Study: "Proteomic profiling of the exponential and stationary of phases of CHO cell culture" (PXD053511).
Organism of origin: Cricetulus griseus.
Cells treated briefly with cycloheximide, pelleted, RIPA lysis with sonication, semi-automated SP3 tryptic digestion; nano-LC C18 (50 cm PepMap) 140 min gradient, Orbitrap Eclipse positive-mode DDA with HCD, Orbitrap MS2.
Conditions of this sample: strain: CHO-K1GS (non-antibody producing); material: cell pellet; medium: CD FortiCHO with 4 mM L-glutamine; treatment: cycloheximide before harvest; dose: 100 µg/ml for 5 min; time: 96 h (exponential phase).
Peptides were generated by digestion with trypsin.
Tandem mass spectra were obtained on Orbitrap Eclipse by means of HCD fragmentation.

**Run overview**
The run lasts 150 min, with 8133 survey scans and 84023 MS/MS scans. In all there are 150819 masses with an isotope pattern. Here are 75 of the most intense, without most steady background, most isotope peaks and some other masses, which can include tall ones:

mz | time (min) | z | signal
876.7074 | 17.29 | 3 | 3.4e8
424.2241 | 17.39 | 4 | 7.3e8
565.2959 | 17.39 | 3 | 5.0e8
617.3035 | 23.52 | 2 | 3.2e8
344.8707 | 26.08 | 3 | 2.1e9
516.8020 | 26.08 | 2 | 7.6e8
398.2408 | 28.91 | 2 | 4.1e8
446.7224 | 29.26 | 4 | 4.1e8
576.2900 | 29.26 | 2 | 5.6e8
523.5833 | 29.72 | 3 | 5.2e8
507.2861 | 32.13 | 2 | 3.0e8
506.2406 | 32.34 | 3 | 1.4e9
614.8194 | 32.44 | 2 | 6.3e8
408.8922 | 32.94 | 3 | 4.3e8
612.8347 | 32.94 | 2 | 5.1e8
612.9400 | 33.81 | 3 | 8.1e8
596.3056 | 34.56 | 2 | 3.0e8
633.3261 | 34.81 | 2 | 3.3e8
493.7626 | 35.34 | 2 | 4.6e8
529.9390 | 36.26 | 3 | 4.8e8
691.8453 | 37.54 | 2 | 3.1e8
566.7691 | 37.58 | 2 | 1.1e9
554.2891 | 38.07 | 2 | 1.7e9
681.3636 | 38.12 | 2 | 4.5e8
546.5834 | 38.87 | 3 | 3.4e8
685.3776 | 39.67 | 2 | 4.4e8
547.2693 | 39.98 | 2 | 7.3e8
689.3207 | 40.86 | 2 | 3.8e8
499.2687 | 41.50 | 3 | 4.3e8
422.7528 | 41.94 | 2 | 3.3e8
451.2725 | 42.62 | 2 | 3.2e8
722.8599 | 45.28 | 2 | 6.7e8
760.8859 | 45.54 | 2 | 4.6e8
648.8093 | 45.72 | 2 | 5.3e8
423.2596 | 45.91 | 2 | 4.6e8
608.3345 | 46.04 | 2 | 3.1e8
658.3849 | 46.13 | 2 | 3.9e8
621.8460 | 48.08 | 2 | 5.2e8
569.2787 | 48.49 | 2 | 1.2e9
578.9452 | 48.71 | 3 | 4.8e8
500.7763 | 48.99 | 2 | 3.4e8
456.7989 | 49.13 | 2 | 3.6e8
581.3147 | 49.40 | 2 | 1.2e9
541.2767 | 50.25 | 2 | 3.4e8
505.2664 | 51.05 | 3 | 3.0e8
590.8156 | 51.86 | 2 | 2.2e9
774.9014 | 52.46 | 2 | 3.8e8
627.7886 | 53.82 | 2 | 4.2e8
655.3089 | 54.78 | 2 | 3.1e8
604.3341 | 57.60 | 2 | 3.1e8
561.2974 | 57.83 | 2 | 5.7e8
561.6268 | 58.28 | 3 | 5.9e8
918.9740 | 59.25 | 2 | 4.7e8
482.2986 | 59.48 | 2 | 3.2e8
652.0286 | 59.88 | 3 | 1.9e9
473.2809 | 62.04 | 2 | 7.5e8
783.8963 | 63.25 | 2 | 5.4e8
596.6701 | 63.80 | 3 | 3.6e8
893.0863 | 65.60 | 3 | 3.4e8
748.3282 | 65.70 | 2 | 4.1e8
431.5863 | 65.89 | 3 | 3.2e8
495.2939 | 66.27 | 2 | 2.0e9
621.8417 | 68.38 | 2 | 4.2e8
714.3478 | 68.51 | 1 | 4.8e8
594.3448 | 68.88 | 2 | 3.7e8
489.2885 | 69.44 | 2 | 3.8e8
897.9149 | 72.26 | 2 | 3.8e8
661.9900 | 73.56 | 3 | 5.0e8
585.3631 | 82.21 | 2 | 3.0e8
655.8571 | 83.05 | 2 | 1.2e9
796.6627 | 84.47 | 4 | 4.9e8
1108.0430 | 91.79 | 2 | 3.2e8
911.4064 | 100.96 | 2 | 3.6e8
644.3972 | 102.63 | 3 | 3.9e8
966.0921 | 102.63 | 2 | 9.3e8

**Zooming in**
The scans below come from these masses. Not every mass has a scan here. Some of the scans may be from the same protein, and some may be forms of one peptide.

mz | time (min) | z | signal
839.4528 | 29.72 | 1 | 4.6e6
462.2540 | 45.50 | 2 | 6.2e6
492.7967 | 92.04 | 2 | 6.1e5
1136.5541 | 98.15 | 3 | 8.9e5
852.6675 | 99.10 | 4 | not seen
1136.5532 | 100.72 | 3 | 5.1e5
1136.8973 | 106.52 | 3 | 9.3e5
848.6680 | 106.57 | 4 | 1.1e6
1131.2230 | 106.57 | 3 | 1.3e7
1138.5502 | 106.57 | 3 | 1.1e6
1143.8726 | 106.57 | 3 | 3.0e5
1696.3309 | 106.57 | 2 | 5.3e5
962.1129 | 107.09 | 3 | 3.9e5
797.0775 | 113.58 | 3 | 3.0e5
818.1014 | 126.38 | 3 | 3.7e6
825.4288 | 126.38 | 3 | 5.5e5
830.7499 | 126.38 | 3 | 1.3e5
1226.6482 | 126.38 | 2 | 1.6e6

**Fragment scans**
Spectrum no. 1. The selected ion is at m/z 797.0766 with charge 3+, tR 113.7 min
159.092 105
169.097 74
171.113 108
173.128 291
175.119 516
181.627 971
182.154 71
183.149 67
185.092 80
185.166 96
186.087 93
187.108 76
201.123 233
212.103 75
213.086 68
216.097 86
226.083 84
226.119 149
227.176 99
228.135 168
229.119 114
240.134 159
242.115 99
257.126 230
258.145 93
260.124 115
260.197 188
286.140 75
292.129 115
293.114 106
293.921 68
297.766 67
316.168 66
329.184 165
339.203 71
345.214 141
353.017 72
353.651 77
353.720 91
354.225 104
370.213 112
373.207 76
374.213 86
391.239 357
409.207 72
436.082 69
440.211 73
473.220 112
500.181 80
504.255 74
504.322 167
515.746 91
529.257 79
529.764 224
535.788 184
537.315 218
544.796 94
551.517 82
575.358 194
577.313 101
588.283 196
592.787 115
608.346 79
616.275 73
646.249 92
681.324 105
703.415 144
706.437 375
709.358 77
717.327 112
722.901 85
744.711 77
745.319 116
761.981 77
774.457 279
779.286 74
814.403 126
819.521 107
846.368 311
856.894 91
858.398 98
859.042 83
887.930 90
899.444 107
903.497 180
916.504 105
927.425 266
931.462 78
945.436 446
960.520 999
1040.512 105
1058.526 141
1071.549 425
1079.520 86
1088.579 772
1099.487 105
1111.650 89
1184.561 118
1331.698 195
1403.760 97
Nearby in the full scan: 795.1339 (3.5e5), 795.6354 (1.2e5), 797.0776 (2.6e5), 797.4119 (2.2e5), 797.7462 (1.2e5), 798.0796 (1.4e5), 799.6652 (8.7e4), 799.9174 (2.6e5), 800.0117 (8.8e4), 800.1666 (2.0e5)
Identified fragments: 169.097 = int(SV-H2O), 171.113 = int(LG), 173.128 = a2, 186.087 = int(QG), 187.108 = int(SV), 201.123 = b2, 228.135 = int(VQ), 229.119 = int(EV), 240.134 = int(LGS-H2O), 257.126 = int(QQ), 258.145 = int(LGS), 260.197 = y2, 316.168 = int(ALM), 329.184 = b3, 374.213 = y3-NH3, 391.239 = y3, 440.211 = b4-NH3, 504.322 = y4, 535.788 = y10-H2O++, 544.796 = y10++, 575.358 = y5, 588.283 = b5, 703.415 = y6, 717.327 = b6, 722.901 = y14++, 774.457 = y7, 846.368 = b7, 903.497 = y8, 927.425 = b8-H2O, 945.436 = b8, 960.520 = y9, 1040.512 = b9-H2O, 1058.526 = b9, 1071.549 = y10-NH3, 1088.579 = y10, 1184.561 = b11-H2O, 1331.698 = y13
Candidate: TVQQMEEVLGSVQGEAQALMLK
Confidence: 99%

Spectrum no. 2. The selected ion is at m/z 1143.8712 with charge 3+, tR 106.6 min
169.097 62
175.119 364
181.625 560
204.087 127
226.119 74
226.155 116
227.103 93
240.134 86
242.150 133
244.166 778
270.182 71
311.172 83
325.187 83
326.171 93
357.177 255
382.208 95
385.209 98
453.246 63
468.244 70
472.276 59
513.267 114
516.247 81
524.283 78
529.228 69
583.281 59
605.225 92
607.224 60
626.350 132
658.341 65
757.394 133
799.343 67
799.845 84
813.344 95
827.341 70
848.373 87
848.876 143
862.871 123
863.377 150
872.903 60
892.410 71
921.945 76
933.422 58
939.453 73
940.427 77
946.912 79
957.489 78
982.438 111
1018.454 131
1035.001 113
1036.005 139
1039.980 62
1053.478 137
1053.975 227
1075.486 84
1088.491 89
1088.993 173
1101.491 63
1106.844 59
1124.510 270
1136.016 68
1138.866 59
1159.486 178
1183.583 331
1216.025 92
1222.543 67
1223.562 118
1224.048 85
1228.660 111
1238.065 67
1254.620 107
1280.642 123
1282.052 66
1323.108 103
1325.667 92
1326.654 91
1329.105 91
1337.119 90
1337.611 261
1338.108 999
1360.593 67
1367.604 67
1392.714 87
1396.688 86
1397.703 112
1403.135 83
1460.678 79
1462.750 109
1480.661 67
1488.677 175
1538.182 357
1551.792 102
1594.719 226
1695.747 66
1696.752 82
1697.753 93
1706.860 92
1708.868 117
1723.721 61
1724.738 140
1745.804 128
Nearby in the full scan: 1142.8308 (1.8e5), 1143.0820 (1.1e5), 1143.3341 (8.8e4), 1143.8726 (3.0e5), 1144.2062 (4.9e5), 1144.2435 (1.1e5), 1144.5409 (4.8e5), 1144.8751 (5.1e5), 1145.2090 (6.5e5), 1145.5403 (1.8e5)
Identified fragments: none made
Candidate: not identified

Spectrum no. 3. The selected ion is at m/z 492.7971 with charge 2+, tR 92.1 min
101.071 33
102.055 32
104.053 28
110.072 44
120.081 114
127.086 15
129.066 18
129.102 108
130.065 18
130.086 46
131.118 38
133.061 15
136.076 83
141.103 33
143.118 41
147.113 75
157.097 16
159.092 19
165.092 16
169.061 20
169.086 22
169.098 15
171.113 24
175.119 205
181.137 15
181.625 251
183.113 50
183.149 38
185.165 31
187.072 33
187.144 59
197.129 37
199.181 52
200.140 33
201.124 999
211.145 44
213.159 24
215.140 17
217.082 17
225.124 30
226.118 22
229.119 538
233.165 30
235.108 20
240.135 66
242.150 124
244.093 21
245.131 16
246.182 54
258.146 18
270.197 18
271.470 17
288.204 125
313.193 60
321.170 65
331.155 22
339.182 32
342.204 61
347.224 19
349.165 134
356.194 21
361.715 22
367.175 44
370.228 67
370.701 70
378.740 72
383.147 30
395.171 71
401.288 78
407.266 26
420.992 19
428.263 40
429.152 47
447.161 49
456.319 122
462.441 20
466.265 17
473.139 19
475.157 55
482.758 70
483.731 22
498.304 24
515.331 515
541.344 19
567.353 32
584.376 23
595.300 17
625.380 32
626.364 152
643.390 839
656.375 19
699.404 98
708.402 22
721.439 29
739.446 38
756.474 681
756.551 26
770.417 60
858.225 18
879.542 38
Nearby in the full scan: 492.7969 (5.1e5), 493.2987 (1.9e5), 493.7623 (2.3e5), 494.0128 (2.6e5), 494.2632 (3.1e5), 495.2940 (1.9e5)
Identified fragments: 101.071 = Q immonium, 175.119 = y1, 201.124 = a2, 229.119 = b2, 242.150 = int(LQ), 288.204 = y2, 342.204 = b3, 356.194 = int(LQN), 370.228 = y6-NH3++, 378.740 = y6++, 401.288 = y3, 498.304 = y4-NH3, 515.331 = y4, 626.364 = y5-NH3, 643.390 = y5, 739.446 = y6-NH3, 756.474 = y6
Candidate: DLLQNLLR
Confidence: 99%

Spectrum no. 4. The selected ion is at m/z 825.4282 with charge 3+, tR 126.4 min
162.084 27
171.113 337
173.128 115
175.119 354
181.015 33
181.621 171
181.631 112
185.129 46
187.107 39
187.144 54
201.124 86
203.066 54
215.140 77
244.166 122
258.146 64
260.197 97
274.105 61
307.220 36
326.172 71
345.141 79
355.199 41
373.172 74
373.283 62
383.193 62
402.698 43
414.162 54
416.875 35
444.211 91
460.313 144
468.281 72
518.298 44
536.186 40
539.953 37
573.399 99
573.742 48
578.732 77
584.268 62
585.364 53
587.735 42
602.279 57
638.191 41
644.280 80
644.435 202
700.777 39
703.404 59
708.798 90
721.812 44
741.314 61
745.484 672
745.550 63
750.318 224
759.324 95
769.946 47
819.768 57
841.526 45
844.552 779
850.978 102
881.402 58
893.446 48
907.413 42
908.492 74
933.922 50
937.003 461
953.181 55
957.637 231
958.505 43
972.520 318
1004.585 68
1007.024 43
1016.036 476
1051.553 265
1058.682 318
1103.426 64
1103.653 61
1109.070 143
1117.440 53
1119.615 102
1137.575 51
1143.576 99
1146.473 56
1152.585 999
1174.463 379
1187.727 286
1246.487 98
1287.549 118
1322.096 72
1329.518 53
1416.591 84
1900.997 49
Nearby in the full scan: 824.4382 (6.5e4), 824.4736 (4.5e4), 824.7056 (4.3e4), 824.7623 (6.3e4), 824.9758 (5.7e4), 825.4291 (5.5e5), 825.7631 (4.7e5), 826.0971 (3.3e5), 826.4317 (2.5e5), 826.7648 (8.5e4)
Identified fragments: 171.113 = b2, 173.128 = int(VT-CO), 185.129 = int(AI), 187.107 = int(VS), 187.144 = y3++, 201.124 = int(VT), 203.066 = int(SD), 215.140 = int(TL), 258.146 = b3, 260.197 = y2, 274.105 = int(SDA), 345.141 = int(DASA), 373.172 = b4, 373.283 = y3, 444.211 = b5, 460.313 = y4, 573.399 = y5, 584.268 = b7-H2O, 585.364 = y11-H2O++, 602.279 = b7, 644.435 = y6, 745.484 = y7, 844.552 = y8, 908.492 = y17++, 937.003 = y18++, 957.637 = y9, 972.520 = y19++, 1007.024 = y20-H2O++, 1016.036 = y20++, 1051.553 = y21++, 1058.682 = y10, 1103.426 = b12, 1109.070 = y22++, 1143.576 = y23-H2O++, 1146.473 = a13, 1152.585 = y23++, 1174.463 = b13, 1187.727 = y11, 1287.549 = b14, 1416.591 = b15
Candidate: AVSDASAGDYGSAIETLVTAISLIK plus a sodium ion in place of a proton (+21.982 Da), site not determined
Confidence: 90%

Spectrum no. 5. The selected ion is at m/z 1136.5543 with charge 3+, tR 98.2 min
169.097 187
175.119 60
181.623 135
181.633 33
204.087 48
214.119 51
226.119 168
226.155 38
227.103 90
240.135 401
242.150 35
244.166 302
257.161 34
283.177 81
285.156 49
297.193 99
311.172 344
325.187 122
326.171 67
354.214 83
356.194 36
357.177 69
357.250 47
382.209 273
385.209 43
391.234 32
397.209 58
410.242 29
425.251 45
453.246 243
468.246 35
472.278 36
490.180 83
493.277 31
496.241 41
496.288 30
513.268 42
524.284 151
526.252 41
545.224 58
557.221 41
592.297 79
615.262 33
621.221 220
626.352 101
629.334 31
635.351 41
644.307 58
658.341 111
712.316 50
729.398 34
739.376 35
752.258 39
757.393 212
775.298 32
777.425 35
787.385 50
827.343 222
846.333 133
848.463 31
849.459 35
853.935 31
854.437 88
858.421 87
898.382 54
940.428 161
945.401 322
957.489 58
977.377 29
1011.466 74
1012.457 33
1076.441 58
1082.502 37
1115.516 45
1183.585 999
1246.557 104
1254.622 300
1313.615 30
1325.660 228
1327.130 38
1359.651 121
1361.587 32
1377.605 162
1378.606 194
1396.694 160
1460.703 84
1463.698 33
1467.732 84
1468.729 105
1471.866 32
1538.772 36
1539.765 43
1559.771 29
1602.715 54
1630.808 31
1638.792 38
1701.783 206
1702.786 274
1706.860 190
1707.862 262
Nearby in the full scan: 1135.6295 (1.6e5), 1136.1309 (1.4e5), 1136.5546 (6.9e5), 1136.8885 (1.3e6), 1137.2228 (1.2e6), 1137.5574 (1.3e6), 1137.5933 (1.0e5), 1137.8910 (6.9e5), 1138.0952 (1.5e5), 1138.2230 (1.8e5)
Identified fragments: 214.119 = int(AAA), 226.119 = int(PGA), 226.155 = y2-H2O, 240.135 = int(PAA), 242.150 = b2, 244.166 = y2, 285.156 = int(AAAA), 311.172 = int(PAAA), 325.187 = int(PGAV), 326.171 = int(PEV), 357.177 = b3, 357.250 = y3, 382.209 = int(PAAAA), 385.209 = int(DVGL), 397.209 = int(APEV), 453.246 = int(PAAAAA), 472.278 = y4, 490.180 = int(PM[Oxidation]GGM), 493.277 = int(PGAVPA), 496.241 = b5-NH3, 513.268 = b5, 526.252 = int(PEVAE), 592.297 = y11++, 621.221 = int(PM[Oxidation]GGMM), 626.352 = b6, 658.341 = y6, 729.398 = a7, 739.376 = b7-H2O, 757.393 = b7, 787.385 = y7, 853.935 = y18++, 854.437 = b8, 858.421 = y8, 957.489 = y9, 1115.516 = b11, 1183.585 = y11, 1246.557 = b12, 1254.622 = y12, 1313.615 = b13-CH4SO, 1325.660 = y13, 1377.605 = b13, 1378.606 = b13 iso1, 1396.694 = y14, 1467.732 = y15, 1468.729 = y15 iso1, 1538.772 = y16, 1539.765 = y16 iso1, 1602.715 = b16, 1701.783 = b17, 1702.786 = b17 iso1, 1706.860 = y18, 1707.862 = y18 iso1
Candidate: IQDVGLMPM[Oxidation]GGMMPGAVPAAAAAAPEVAEGEDIPK
Confidence: 55%
Other possibilities: IQDVGLMPMGGM[Oxidation]MPGAVPAAAAAAPEVAEGEDIPK 40%
Positional isomers that this scan does not fully resolve.
Probable co-eluting peptide: ESSLILAVTPANMDLANSDALK, 2+, precursor 1137.09. Ions: 1359.651 = y13, 1460.703 = y14, 1559.771 = y15, 1630.808 = y16

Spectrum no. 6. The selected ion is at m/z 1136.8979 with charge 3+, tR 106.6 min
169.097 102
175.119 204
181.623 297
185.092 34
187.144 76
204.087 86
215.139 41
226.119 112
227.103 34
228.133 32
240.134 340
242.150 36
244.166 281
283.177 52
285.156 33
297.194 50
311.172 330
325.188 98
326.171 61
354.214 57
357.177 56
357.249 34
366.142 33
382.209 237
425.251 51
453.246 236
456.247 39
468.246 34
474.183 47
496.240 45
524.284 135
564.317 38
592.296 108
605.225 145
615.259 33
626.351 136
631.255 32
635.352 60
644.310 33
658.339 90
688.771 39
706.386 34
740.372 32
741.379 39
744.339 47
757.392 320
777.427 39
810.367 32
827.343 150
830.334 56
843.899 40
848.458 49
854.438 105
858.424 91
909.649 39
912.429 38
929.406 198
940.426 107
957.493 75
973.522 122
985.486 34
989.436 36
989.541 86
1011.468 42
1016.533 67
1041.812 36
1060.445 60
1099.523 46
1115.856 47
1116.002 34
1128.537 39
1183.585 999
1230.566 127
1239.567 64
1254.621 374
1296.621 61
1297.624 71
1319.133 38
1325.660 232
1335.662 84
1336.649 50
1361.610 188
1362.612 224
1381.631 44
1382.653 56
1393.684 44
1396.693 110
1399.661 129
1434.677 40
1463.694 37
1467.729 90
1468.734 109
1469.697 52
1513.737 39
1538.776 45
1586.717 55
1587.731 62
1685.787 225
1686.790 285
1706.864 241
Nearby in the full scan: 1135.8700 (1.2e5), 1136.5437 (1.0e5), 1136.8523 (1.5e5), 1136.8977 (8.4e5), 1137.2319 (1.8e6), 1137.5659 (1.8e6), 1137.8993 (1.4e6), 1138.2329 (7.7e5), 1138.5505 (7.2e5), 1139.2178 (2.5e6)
Identified fragments: 228.133 = int(GAV), 240.134 = int(PAA), 242.150 = b2, 244.166 = y2, 285.156 = int(AAAA), 311.172 = int(PAAA), 325.188 = int(GAVP), 326.171 = int(PEV), 357.177 = b3, 357.249 = y3, 382.209 = int(PAAAA), 453.246 = int(PAAAAA), 456.247 = b4, 474.183 = int(PMGGM), 496.240 = b5-NH3, 592.296 = y11++, 605.225 = int(PMGGMM), 626.351 = b6, 658.339 = y6, 740.372 = b7-NH3, 741.379 = b7-NH3 iso1, 757.392 = b7, 854.438 = b8, 858.424 = y8, 957.493 = y9, 985.486 = b9, 1099.523 = b11, 1183.585 = y11, 1230.566 = b12, 1254.621 = y12, 1325.660 = y13, 1361.610 = b13, 1362.612 = b13 iso1, 1382.653 = y29-H2O++, 1396.693 = y14, 1467.729 = y15, 1468.734 = y15 iso1, 1538.776 = y16, 1706.864 = y18
Candidate: IQDVGLMPMGGMMP[Oxidation]GAVPAAAAAAPEVAEGEDIPK as its M+1 isotope
Confidence: 75%
Other possibilities: IQDVGLMPMGGMMPGAVP[Oxidation]AAAAAAPEVAEGEDIPK as its M+1 isotope 10%
Positional isomers that this scan does not fully resolve.

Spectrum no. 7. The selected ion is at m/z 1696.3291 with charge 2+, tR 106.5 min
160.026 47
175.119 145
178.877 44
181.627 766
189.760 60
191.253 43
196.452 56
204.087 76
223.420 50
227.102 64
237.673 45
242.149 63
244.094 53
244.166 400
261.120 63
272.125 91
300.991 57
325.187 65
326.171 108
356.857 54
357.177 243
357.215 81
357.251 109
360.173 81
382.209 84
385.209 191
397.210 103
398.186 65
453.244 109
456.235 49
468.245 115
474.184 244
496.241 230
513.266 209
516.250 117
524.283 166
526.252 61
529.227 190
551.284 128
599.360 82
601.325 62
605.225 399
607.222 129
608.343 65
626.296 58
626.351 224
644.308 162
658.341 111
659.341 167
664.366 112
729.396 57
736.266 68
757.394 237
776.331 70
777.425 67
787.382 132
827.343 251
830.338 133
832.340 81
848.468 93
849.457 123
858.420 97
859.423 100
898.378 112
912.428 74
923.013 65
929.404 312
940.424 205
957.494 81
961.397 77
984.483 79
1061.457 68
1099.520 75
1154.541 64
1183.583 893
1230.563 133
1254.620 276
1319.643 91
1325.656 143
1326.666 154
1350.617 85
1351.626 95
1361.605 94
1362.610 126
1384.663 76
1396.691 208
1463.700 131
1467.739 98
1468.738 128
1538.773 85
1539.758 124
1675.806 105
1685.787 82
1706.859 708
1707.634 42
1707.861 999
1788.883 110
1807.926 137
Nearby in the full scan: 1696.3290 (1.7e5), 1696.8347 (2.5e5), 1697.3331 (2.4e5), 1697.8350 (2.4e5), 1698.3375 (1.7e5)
Identified fragments: 242.149 = b2, 244.166 = y2, 272.125 = int(DVG), 325.187 = int(PGAV), 326.171 = int(PEV), 357.177 = b3, 357.251 = y3, 382.209 = int(PAAAA), 385.209 = int(DVGL), 397.210 = int(APEV), 453.244 = int(PAAAAA), 474.184 = int(PMGGM), 496.241 = b5-NH3, 513.266 = b5, 526.252 = int(PEVAE), 601.325 = y5, 605.225 = int(PMGGMM), 608.343 = b6-H2O, 626.351 = b6, 658.341 = y6, 729.396 = a7, 757.394 = b7, 787.382 = y7, 858.420 = y8, 859.423 = y8 iso1, 957.494 = y9, 1099.520 = b11, 1183.583 = y11, 1230.563 = b12, 1254.620 = y12, 1325.656 = y13, 1326.666 = y13 iso1, 1361.605 = b13, 1362.610 = b13 iso1, 1396.691 = y14, 1467.739 = y15, 1468.738 = y15 iso1, 1538.773 = y16, 1685.787 = b17, 1706.859 = y18, 1707.861 = y18 iso1
Candidate: IQDVGLMPMGGMMPGAVPAAAAAAPEVAEGEDIPK
Confidence: 99%

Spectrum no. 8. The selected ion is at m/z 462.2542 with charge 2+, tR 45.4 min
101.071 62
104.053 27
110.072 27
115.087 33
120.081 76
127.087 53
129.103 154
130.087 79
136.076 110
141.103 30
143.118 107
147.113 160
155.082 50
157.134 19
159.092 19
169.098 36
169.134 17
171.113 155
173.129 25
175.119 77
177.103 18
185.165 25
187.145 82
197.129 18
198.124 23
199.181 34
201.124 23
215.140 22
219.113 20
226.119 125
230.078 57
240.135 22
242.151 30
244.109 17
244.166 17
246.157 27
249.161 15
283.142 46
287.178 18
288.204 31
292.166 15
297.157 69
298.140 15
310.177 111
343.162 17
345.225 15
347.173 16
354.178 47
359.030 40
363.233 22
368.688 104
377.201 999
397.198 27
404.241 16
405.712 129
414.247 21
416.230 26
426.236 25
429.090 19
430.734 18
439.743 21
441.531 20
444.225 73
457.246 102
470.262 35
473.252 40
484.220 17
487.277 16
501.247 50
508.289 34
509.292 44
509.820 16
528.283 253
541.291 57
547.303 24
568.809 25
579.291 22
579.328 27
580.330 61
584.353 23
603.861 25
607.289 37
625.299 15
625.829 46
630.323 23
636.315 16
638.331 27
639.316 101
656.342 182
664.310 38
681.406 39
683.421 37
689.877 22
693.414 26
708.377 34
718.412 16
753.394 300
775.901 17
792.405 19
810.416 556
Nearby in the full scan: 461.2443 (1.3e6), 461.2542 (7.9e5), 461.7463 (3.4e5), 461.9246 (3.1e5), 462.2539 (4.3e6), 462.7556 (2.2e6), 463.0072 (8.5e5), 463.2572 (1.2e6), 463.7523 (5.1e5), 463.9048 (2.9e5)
Identified fragments: 101.071 = Q immonium, 120.081 = F immonium, 127.087 = int(GP-CO), 129.103 = y1-H2O, 130.087 = y1-NH3, 136.076 = Y immonium, 143.118 = a2, 147.113 = y1, 155.082 = int(GP), 171.113 = b2, 198.124 = int(PQ-CO), 219.113 = int(AF), 226.119 = int(PQ), 283.142 = int(GPQ), 292.166 = y2-H2O, 297.157 = int(PQA), 310.177 = y2, 347.173 = int(QAF), 354.178 = int(GPQA), 368.688 = y6-NH3++, 377.201 = y6++, 397.198 = y7-NH3++, 405.712 = y7++, 444.225 = int(PQAF), 457.246 = y3, 528.283 = y4, 607.289 = int(PQAFY), 639.316 = y5-NH3, 656.342 = y5, 753.394 = y6, 810.416 = y7
Candidate: LGPQAFYK
Confidence: 99%

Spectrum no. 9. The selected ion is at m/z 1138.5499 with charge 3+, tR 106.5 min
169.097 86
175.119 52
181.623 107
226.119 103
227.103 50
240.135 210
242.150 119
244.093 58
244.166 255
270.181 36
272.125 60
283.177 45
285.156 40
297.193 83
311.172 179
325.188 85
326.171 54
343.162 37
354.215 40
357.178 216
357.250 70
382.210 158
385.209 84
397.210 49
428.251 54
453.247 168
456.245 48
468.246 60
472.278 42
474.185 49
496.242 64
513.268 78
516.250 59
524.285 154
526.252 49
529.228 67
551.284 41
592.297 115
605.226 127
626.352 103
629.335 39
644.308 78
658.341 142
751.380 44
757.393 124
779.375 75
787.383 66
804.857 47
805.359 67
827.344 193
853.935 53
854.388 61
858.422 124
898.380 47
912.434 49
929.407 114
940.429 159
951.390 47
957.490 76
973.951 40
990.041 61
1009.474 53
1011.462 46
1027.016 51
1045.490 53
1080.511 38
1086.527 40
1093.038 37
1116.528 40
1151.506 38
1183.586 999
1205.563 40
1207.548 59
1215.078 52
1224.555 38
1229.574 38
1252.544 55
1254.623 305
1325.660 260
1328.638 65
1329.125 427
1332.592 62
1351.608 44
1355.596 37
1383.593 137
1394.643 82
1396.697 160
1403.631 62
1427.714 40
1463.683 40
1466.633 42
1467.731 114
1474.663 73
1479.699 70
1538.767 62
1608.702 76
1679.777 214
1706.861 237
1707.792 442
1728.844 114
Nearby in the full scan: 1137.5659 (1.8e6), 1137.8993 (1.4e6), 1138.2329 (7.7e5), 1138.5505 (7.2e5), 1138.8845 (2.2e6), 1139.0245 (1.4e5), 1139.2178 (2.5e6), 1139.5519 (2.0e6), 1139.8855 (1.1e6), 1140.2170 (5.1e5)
Identified fragments: none made
Candidate: no confident match

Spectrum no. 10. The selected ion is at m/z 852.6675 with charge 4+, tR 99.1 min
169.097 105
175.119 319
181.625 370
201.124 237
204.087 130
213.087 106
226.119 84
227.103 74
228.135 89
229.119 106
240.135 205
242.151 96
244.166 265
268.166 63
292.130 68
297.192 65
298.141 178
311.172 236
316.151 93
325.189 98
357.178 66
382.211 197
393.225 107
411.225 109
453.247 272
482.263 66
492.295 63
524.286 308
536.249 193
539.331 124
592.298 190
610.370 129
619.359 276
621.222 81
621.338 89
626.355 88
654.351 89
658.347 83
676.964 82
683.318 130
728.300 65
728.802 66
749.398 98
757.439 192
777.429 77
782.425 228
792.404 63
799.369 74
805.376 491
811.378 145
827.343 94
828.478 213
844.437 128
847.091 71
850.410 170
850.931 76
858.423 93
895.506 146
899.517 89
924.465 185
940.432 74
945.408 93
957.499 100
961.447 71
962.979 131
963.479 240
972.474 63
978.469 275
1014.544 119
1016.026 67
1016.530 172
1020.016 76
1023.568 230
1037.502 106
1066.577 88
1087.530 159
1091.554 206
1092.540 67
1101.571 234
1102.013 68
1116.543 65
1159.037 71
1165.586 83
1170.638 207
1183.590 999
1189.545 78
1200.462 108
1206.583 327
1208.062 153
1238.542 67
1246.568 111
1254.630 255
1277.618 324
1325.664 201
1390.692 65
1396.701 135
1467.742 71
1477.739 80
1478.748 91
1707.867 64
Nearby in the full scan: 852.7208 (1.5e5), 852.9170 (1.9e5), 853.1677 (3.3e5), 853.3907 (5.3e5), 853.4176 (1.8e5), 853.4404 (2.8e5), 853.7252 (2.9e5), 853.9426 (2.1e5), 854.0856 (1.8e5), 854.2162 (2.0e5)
Identified fragments: 242.151 = b2, 244.166 = y2, 357.178 = b3, 592.298 = y11++, 626.355 = b6, 658.347 = y6, 858.423 = y8, 957.499 = y9, 1016.026 = y22++, 1165.586 = y11-H2O, 1183.590 = y11, 1246.568 = b12, 1254.630 = y12, 1325.664 = y13, 1396.701 = y14, 1467.742 = y15
Candidate: IQDVGLM[Oxidation]PMGGMMPGAVPAAAAAAPEVAEGEDIPK
Confidence: 30%
Other possibilities: IQDVGLMPM[Oxidation]GGMMPGAVPAAAAAAPEVAEGEDIPK 25%; IQDVGLMPMGGM[Oxidation]MPGAVPAAAAAAPEVAEGEDIPK 25%; another sequence or form 20%
Positional isomers that this scan does not fully resolve.

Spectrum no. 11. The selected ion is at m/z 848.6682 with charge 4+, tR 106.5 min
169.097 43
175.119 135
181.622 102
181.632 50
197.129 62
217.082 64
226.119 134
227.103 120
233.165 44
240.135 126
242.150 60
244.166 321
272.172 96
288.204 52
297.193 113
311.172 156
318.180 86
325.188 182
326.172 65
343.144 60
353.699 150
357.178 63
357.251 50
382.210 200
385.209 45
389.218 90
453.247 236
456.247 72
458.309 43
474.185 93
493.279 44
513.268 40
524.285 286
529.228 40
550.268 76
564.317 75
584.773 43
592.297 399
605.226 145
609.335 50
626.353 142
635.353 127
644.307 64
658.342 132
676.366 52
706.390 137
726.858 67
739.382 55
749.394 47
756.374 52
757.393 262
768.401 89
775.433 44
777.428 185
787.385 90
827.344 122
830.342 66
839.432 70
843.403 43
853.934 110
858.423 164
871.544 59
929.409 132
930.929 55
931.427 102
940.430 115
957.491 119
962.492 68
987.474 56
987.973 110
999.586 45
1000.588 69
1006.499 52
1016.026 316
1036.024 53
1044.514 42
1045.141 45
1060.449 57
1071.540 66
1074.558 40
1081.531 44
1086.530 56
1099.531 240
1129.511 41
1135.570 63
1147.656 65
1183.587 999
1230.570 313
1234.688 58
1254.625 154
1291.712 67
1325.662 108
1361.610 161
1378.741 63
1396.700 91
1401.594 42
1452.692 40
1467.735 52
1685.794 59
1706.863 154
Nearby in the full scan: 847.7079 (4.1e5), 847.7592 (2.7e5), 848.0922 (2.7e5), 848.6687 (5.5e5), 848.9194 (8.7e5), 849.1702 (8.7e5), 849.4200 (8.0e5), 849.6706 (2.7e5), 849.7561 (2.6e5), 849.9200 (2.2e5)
The same neutral mass as scan 7, at another charge and at about the same time. Shared peaks include that scan's y8, y9, y11, y12, y13, y14, y15 and y18.
Identified fragments: 169.097 = int(PA), 197.129 = int(VP), 226.119 = int(PGA), 227.103 = int(PE), 240.135 = int(PAA), 242.150 = b2, 244.166 = y2, 311.172 = int(PAAA), 325.188 = int(PGAV), 326.172 = int(PEV), 343.144 = int(PMGG), 357.178 = b3, 357.251 = y3, 382.210 = int(PAAAA), 385.209 = int(DVGL), 453.247 = int(PAAAAA), 456.247 = b4, 474.185 = int(PMGGM), 493.279 = int(PGAVPA), 513.268 = b5, 592.297 = y11++, 605.226 = int(PMGGMM), 626.353 = b6, 658.342 = y6, 739.382 = b7-H2O, 757.393 = b7, 787.385 = y7, 853.934 = y18++, 858.423 = y8, 957.491 = y9, 1016.026 = y22++, 1071.540 = a11, 1086.530 = y10, 1099.531 = b11, 1183.587 = y11, 1230.570 = b12, 1254.625 = y12, 1325.662 = y13, 1361.610 = b13, 1396.700 = y14, 1467.735 = y15, 1685.794 = b17, 1706.863 = y18
Candidate: IQDVGLMPMGGMMPGAVPAAAAAAPEVAEGEDIPK
Confidence: 99%

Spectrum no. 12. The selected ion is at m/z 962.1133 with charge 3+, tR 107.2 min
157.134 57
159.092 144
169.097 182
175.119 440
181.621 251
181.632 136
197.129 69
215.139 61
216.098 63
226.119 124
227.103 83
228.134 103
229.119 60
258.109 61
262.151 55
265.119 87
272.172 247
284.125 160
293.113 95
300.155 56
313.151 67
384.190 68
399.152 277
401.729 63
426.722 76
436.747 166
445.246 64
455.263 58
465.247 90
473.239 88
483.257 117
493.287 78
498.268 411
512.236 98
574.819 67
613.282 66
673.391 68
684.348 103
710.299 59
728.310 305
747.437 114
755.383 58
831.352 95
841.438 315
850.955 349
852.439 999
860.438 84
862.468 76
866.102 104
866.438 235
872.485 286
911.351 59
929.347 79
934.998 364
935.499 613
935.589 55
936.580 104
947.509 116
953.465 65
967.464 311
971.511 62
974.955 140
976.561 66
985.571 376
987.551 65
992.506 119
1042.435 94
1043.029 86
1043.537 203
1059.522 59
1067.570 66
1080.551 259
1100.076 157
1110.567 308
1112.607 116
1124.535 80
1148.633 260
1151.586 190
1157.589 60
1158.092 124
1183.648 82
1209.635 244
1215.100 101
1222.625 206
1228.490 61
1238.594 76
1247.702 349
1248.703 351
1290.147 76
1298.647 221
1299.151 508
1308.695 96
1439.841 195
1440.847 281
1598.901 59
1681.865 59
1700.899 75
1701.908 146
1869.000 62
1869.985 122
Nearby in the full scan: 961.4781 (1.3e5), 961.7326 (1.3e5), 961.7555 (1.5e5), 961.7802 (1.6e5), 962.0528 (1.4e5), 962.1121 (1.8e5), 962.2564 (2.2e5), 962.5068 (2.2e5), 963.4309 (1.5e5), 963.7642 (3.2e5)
Identified fragments: 159.092 = W immonium, 175.119 = y1, 258.109 = int(GEA), 265.119 = a2, 272.172 = y2, 284.125 = int(DPA), 293.113 = b2, 300.155 = int(LEG), 384.190 = y3-NH3, 426.722 = y7++, 498.268 = y4, 684.348 = y5, 755.383 = y6, 852.439 = y7, 911.351 = b8-H2O, 929.347 = b8, 967.464 = y8, 1042.435 = b9, 1080.551 = y9, 1151.586 = y10, 1222.625 = y11, 1228.490 = b11
Candidate: YEESYGEALEGFSQAAALDPAWPEPR as its M+1 isotope
Confidence: 99%

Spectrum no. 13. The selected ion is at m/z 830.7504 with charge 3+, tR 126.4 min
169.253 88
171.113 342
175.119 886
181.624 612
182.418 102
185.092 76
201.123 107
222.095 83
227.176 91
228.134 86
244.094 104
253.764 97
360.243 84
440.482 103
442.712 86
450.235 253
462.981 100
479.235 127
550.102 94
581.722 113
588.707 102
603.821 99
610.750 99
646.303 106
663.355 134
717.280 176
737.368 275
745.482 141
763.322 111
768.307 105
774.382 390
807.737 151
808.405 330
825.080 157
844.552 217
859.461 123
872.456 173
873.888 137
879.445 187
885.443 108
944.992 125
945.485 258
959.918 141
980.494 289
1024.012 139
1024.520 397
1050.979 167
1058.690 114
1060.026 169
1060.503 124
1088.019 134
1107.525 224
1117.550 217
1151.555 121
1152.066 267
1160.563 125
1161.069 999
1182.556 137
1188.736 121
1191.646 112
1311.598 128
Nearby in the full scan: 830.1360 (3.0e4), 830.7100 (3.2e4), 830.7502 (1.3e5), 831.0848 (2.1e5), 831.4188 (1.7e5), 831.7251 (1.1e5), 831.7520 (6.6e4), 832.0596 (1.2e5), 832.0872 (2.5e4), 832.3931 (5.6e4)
Identified fragments: 171.113 = b2, 745.482 = y7, 825.080 = precursor-NH3+++, 844.552 = y8, 944.992 = y18++, 980.494 = y19++, 1024.012 = y20++, 1058.690 = y10, 1151.555 = y23-H2O++, 1152.066 = y23-NH3++, 1160.563 = y23++
Candidate: AVSDASAGDYGSAIETLVTAISLIK with a calcium ion in place of two protons (+37.947 Da) (unlocalised)
Confidence: 40%
Other possibilities: another sequence or form 60%

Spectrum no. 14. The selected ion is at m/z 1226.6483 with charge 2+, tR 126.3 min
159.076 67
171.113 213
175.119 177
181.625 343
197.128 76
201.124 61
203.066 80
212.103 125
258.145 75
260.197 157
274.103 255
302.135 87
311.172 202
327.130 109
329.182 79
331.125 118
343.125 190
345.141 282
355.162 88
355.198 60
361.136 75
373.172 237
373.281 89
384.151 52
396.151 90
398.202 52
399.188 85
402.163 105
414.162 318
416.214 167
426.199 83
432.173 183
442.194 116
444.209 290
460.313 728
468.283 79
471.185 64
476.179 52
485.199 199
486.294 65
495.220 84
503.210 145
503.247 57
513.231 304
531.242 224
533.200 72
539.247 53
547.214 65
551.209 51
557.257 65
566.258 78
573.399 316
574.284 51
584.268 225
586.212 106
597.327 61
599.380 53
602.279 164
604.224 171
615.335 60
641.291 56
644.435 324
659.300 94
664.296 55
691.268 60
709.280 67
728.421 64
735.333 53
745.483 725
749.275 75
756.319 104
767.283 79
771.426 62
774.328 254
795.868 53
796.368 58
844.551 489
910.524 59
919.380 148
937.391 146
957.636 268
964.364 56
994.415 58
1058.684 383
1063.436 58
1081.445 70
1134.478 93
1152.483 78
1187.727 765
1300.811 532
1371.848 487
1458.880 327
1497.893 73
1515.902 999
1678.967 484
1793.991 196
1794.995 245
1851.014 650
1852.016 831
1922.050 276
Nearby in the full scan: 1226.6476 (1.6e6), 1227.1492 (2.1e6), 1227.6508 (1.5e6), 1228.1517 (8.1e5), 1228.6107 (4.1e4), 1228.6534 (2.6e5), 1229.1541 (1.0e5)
Against scan 4, the neutral mass is about 21.98 Da lighter. Recurring here: that scan's y4, y5, y6, y7, y8, y9, y10 and y11. Moved by the same mass: scan 4's b12 to 1081.445, b13 to 1152.483.
Identified fragments: 159.076 = int(AS), 171.113 = b2, 201.124 = int(VT), 203.066 = int(SD), 258.145 = b3, 260.197 = y2, 274.103 = int(SDA), 302.135 = int(VSD), 329.182 = int(GSAI), 331.125 = int(SAGD), 345.141 = int(DASA), 355.162 = b4-H2O, 361.136 = int(SDAS), 373.172 = b4, 373.281 = y3, 416.214 = a5, 426.199 = b5-H2O, 444.209 = b5, 460.313 = y4, 503.247 = a6, 513.231 = b6-H2O, 531.242 = b6, 573.399 = y5, 574.284 = a7, 584.268 = b7-H2O, 602.279 = b7, 641.291 = b8-H2O, 644.435 = y6, 659.300 = b8, 745.483 = y7, 756.319 = b9-H2O, 774.328 = b9, 844.551 = y8, 919.380 = b10-H2O, 937.391 = b10, 957.636 = y9, 994.415 = b11, 1058.684 = y10, 1063.436 = b12-H2O, 1081.445 = b12, 1134.478 = b13-H2O, 1152.483 = b13, 1187.727 = y11, 1300.811 = y12, 1371.848 = y13, 1458.880 = y14, 1497.893 = y15-H2O, 1515.902 = y15, 1678.967 = y16, 1793.991 = y17, 1794.995 = y17 iso1, 1851.014 = y18, 1852.016 = y18 iso1, 1922.050 = y19
Candidate: AVSDASAGDYGSAIETLVTAISLIK
Confidence: 99%

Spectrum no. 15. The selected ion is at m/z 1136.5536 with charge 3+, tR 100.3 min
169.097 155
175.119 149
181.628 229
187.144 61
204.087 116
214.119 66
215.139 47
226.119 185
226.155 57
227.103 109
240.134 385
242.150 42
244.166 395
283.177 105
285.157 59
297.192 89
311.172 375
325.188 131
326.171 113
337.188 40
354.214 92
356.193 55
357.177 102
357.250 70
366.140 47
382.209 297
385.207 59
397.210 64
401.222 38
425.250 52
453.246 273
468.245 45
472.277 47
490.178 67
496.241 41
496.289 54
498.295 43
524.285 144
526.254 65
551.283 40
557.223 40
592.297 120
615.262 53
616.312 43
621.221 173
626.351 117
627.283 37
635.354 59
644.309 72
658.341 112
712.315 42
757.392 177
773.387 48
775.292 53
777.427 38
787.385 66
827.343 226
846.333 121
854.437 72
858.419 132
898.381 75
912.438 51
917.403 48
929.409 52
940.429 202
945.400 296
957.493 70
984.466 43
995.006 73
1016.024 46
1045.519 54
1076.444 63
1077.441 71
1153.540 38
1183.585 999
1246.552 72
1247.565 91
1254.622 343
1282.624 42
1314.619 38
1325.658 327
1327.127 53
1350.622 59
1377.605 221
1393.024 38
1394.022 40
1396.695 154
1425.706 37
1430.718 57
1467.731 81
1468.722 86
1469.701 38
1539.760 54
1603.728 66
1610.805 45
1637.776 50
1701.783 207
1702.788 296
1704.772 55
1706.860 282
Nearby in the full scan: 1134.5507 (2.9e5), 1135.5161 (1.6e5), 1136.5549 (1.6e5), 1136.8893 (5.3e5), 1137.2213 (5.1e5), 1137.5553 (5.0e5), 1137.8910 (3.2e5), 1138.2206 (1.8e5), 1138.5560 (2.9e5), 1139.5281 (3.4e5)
Identified fragments: 214.119 = int(AAA), 226.119 = int(PGA), 226.155 = y2-H2O, 240.134 = int(PAA), 242.150 = b2, 244.166 = y2, 285.157 = int(AAAA), 311.172 = int(PAAA), 325.188 = int(PGAV), 326.171 = int(PEV), 357.177 = b3, 357.250 = y3, 382.209 = int(PAAAA), 385.207 = int(DVGL), 397.210 = int(APEV), 401.222 = int(VGLM), 453.246 = int(PAAAAA), 472.277 = y4, 490.178 = int(PMGGM[Oxidation]), 496.241 = b5-NH3, 526.254 = int(PEVAE), 592.297 = y11++, 621.221 = int(PMGGM[Oxidation]M), 626.351 = b6, 658.341 = y6, 757.392 = b7, 787.385 = y7, 854.437 = b8, 858.419 = y8, 957.493 = y9, 1016.024 = y22++, 1183.585 = y11, 1246.552 = b12, 1247.565 = b12 iso1, 1254.622 = y12, 1325.658 = y13, 1377.605 = b13, 1396.695 = y14, 1467.731 = y15, 1468.722 = y15 iso1, 1637.776 = b17-CH4SO, 1701.783 = b17, 1702.788 = b17 iso1, 1706.860 = y18
Candidate: IQDVGLMPMGGM[Oxidation]MPGAVPAAAAAAPEVAEGEDIPK
Confidence: 40%
Other possibilities: IQDVGLMPM[Oxidation]GGMMPGAVPAAAAAAPEVAEGEDIPK 35%; IQDVGLM[Oxidation]PMGGMMPGAVPAAAAAAPEVAEGEDIPK 10%; IQDVGLMPMGGMM[Oxidation]PGAVPAAAAAAPEVAEGEDIPK 10%
Positional isomers that this scan does not fully resolve.

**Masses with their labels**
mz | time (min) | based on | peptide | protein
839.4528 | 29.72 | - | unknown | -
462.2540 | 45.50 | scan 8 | LGPQAFYK | Glucagon receptor (A0A061HWS1)
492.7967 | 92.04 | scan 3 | DLLQNLLR | Cdk5
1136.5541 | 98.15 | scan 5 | IQDVGLMPM[Oxidation]GGMMPGAVPAAAAAAPEVAEGEDIPK (site uncertain) | Glucagon receptor (A0A061HWS1)
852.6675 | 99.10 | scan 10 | IQDVGLM[Oxidation]PMGGMMPGAVPAAAAAAPEVAEGEDIPK (site uncertain) | Glucagon receptor (A0A061HWS1)
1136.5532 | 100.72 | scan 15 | IQDVGLMPMGGM[Oxidation]MPGAVPAAAAAAPEVAEGEDIPK (site uncertain) | Glucagon receptor (A0A061HWS1)
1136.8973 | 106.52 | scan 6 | IQDVGLMPMGGMMP[Oxidation]GAVPAAAAAAPEVAEGEDIPK as its M+1 isotope (site uncertain) | Glucagon receptor (A0A061HWS1)
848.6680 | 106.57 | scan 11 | IQDVGLMPMGGMMPGAVPAAAAAAPEVAEGEDIPK | Glucagon receptor (A0A061HWS1)
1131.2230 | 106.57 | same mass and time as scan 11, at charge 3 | IQDVGLMPMGGMMPGAVPAAAAAAPEVAEGEDIPK | Glucagon receptor (A0A061HWS1)
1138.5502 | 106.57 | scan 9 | unknown | -
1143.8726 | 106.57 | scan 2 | unknown | -
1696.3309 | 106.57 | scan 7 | IQDVGLMPMGGMMPGAVPAAAAAAPEVAEGEDIPK | Glucagon receptor (A0A061HWS1)
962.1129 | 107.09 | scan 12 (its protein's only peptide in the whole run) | YEESYGEALEGFSQAAALDPAWPEPR as its M+1 isotope | Ttc5 (rests on one peptide)
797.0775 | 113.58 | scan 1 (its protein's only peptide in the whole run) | TVQQMEEVLGSVQGEAQALMLK | Ttc5 (rests on one peptide)
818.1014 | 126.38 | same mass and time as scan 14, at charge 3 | AVSDASAGDYGSAIETLVTAISLIK | Cpsf6
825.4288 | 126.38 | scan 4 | AVSDASAGDYGSAIETLVTAISLIK plus a sodium ion in place of a proton (+21.982 Da), site not determined | Cpsf6
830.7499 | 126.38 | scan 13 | AVSDASAGDYGSAIETLVTAISLIK, carrying a calcium ion in place of two protons (+37.947 Da) at an undetermined site (only a guess) | Cpsf6, if the peptide is right
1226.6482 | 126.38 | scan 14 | AVSDASAGDYGSAIETLVTAISLIK | Cpsf6

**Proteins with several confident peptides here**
- Scans 1 and 12: 2 peptides of Tetratricopeptide repeat protein 5 (Ttc5, A0A8C2M0J8). These scans cover residues 53-74 and 236-261 of its 440 residues.
- Scans 5, 6, 7, 8, 10, 11 and 15: 2 peptides of Glucagon receptor (H671_7g18347, A0A061HWS1). These scans cover residues 71-105 and 405-412 of its 983 residues.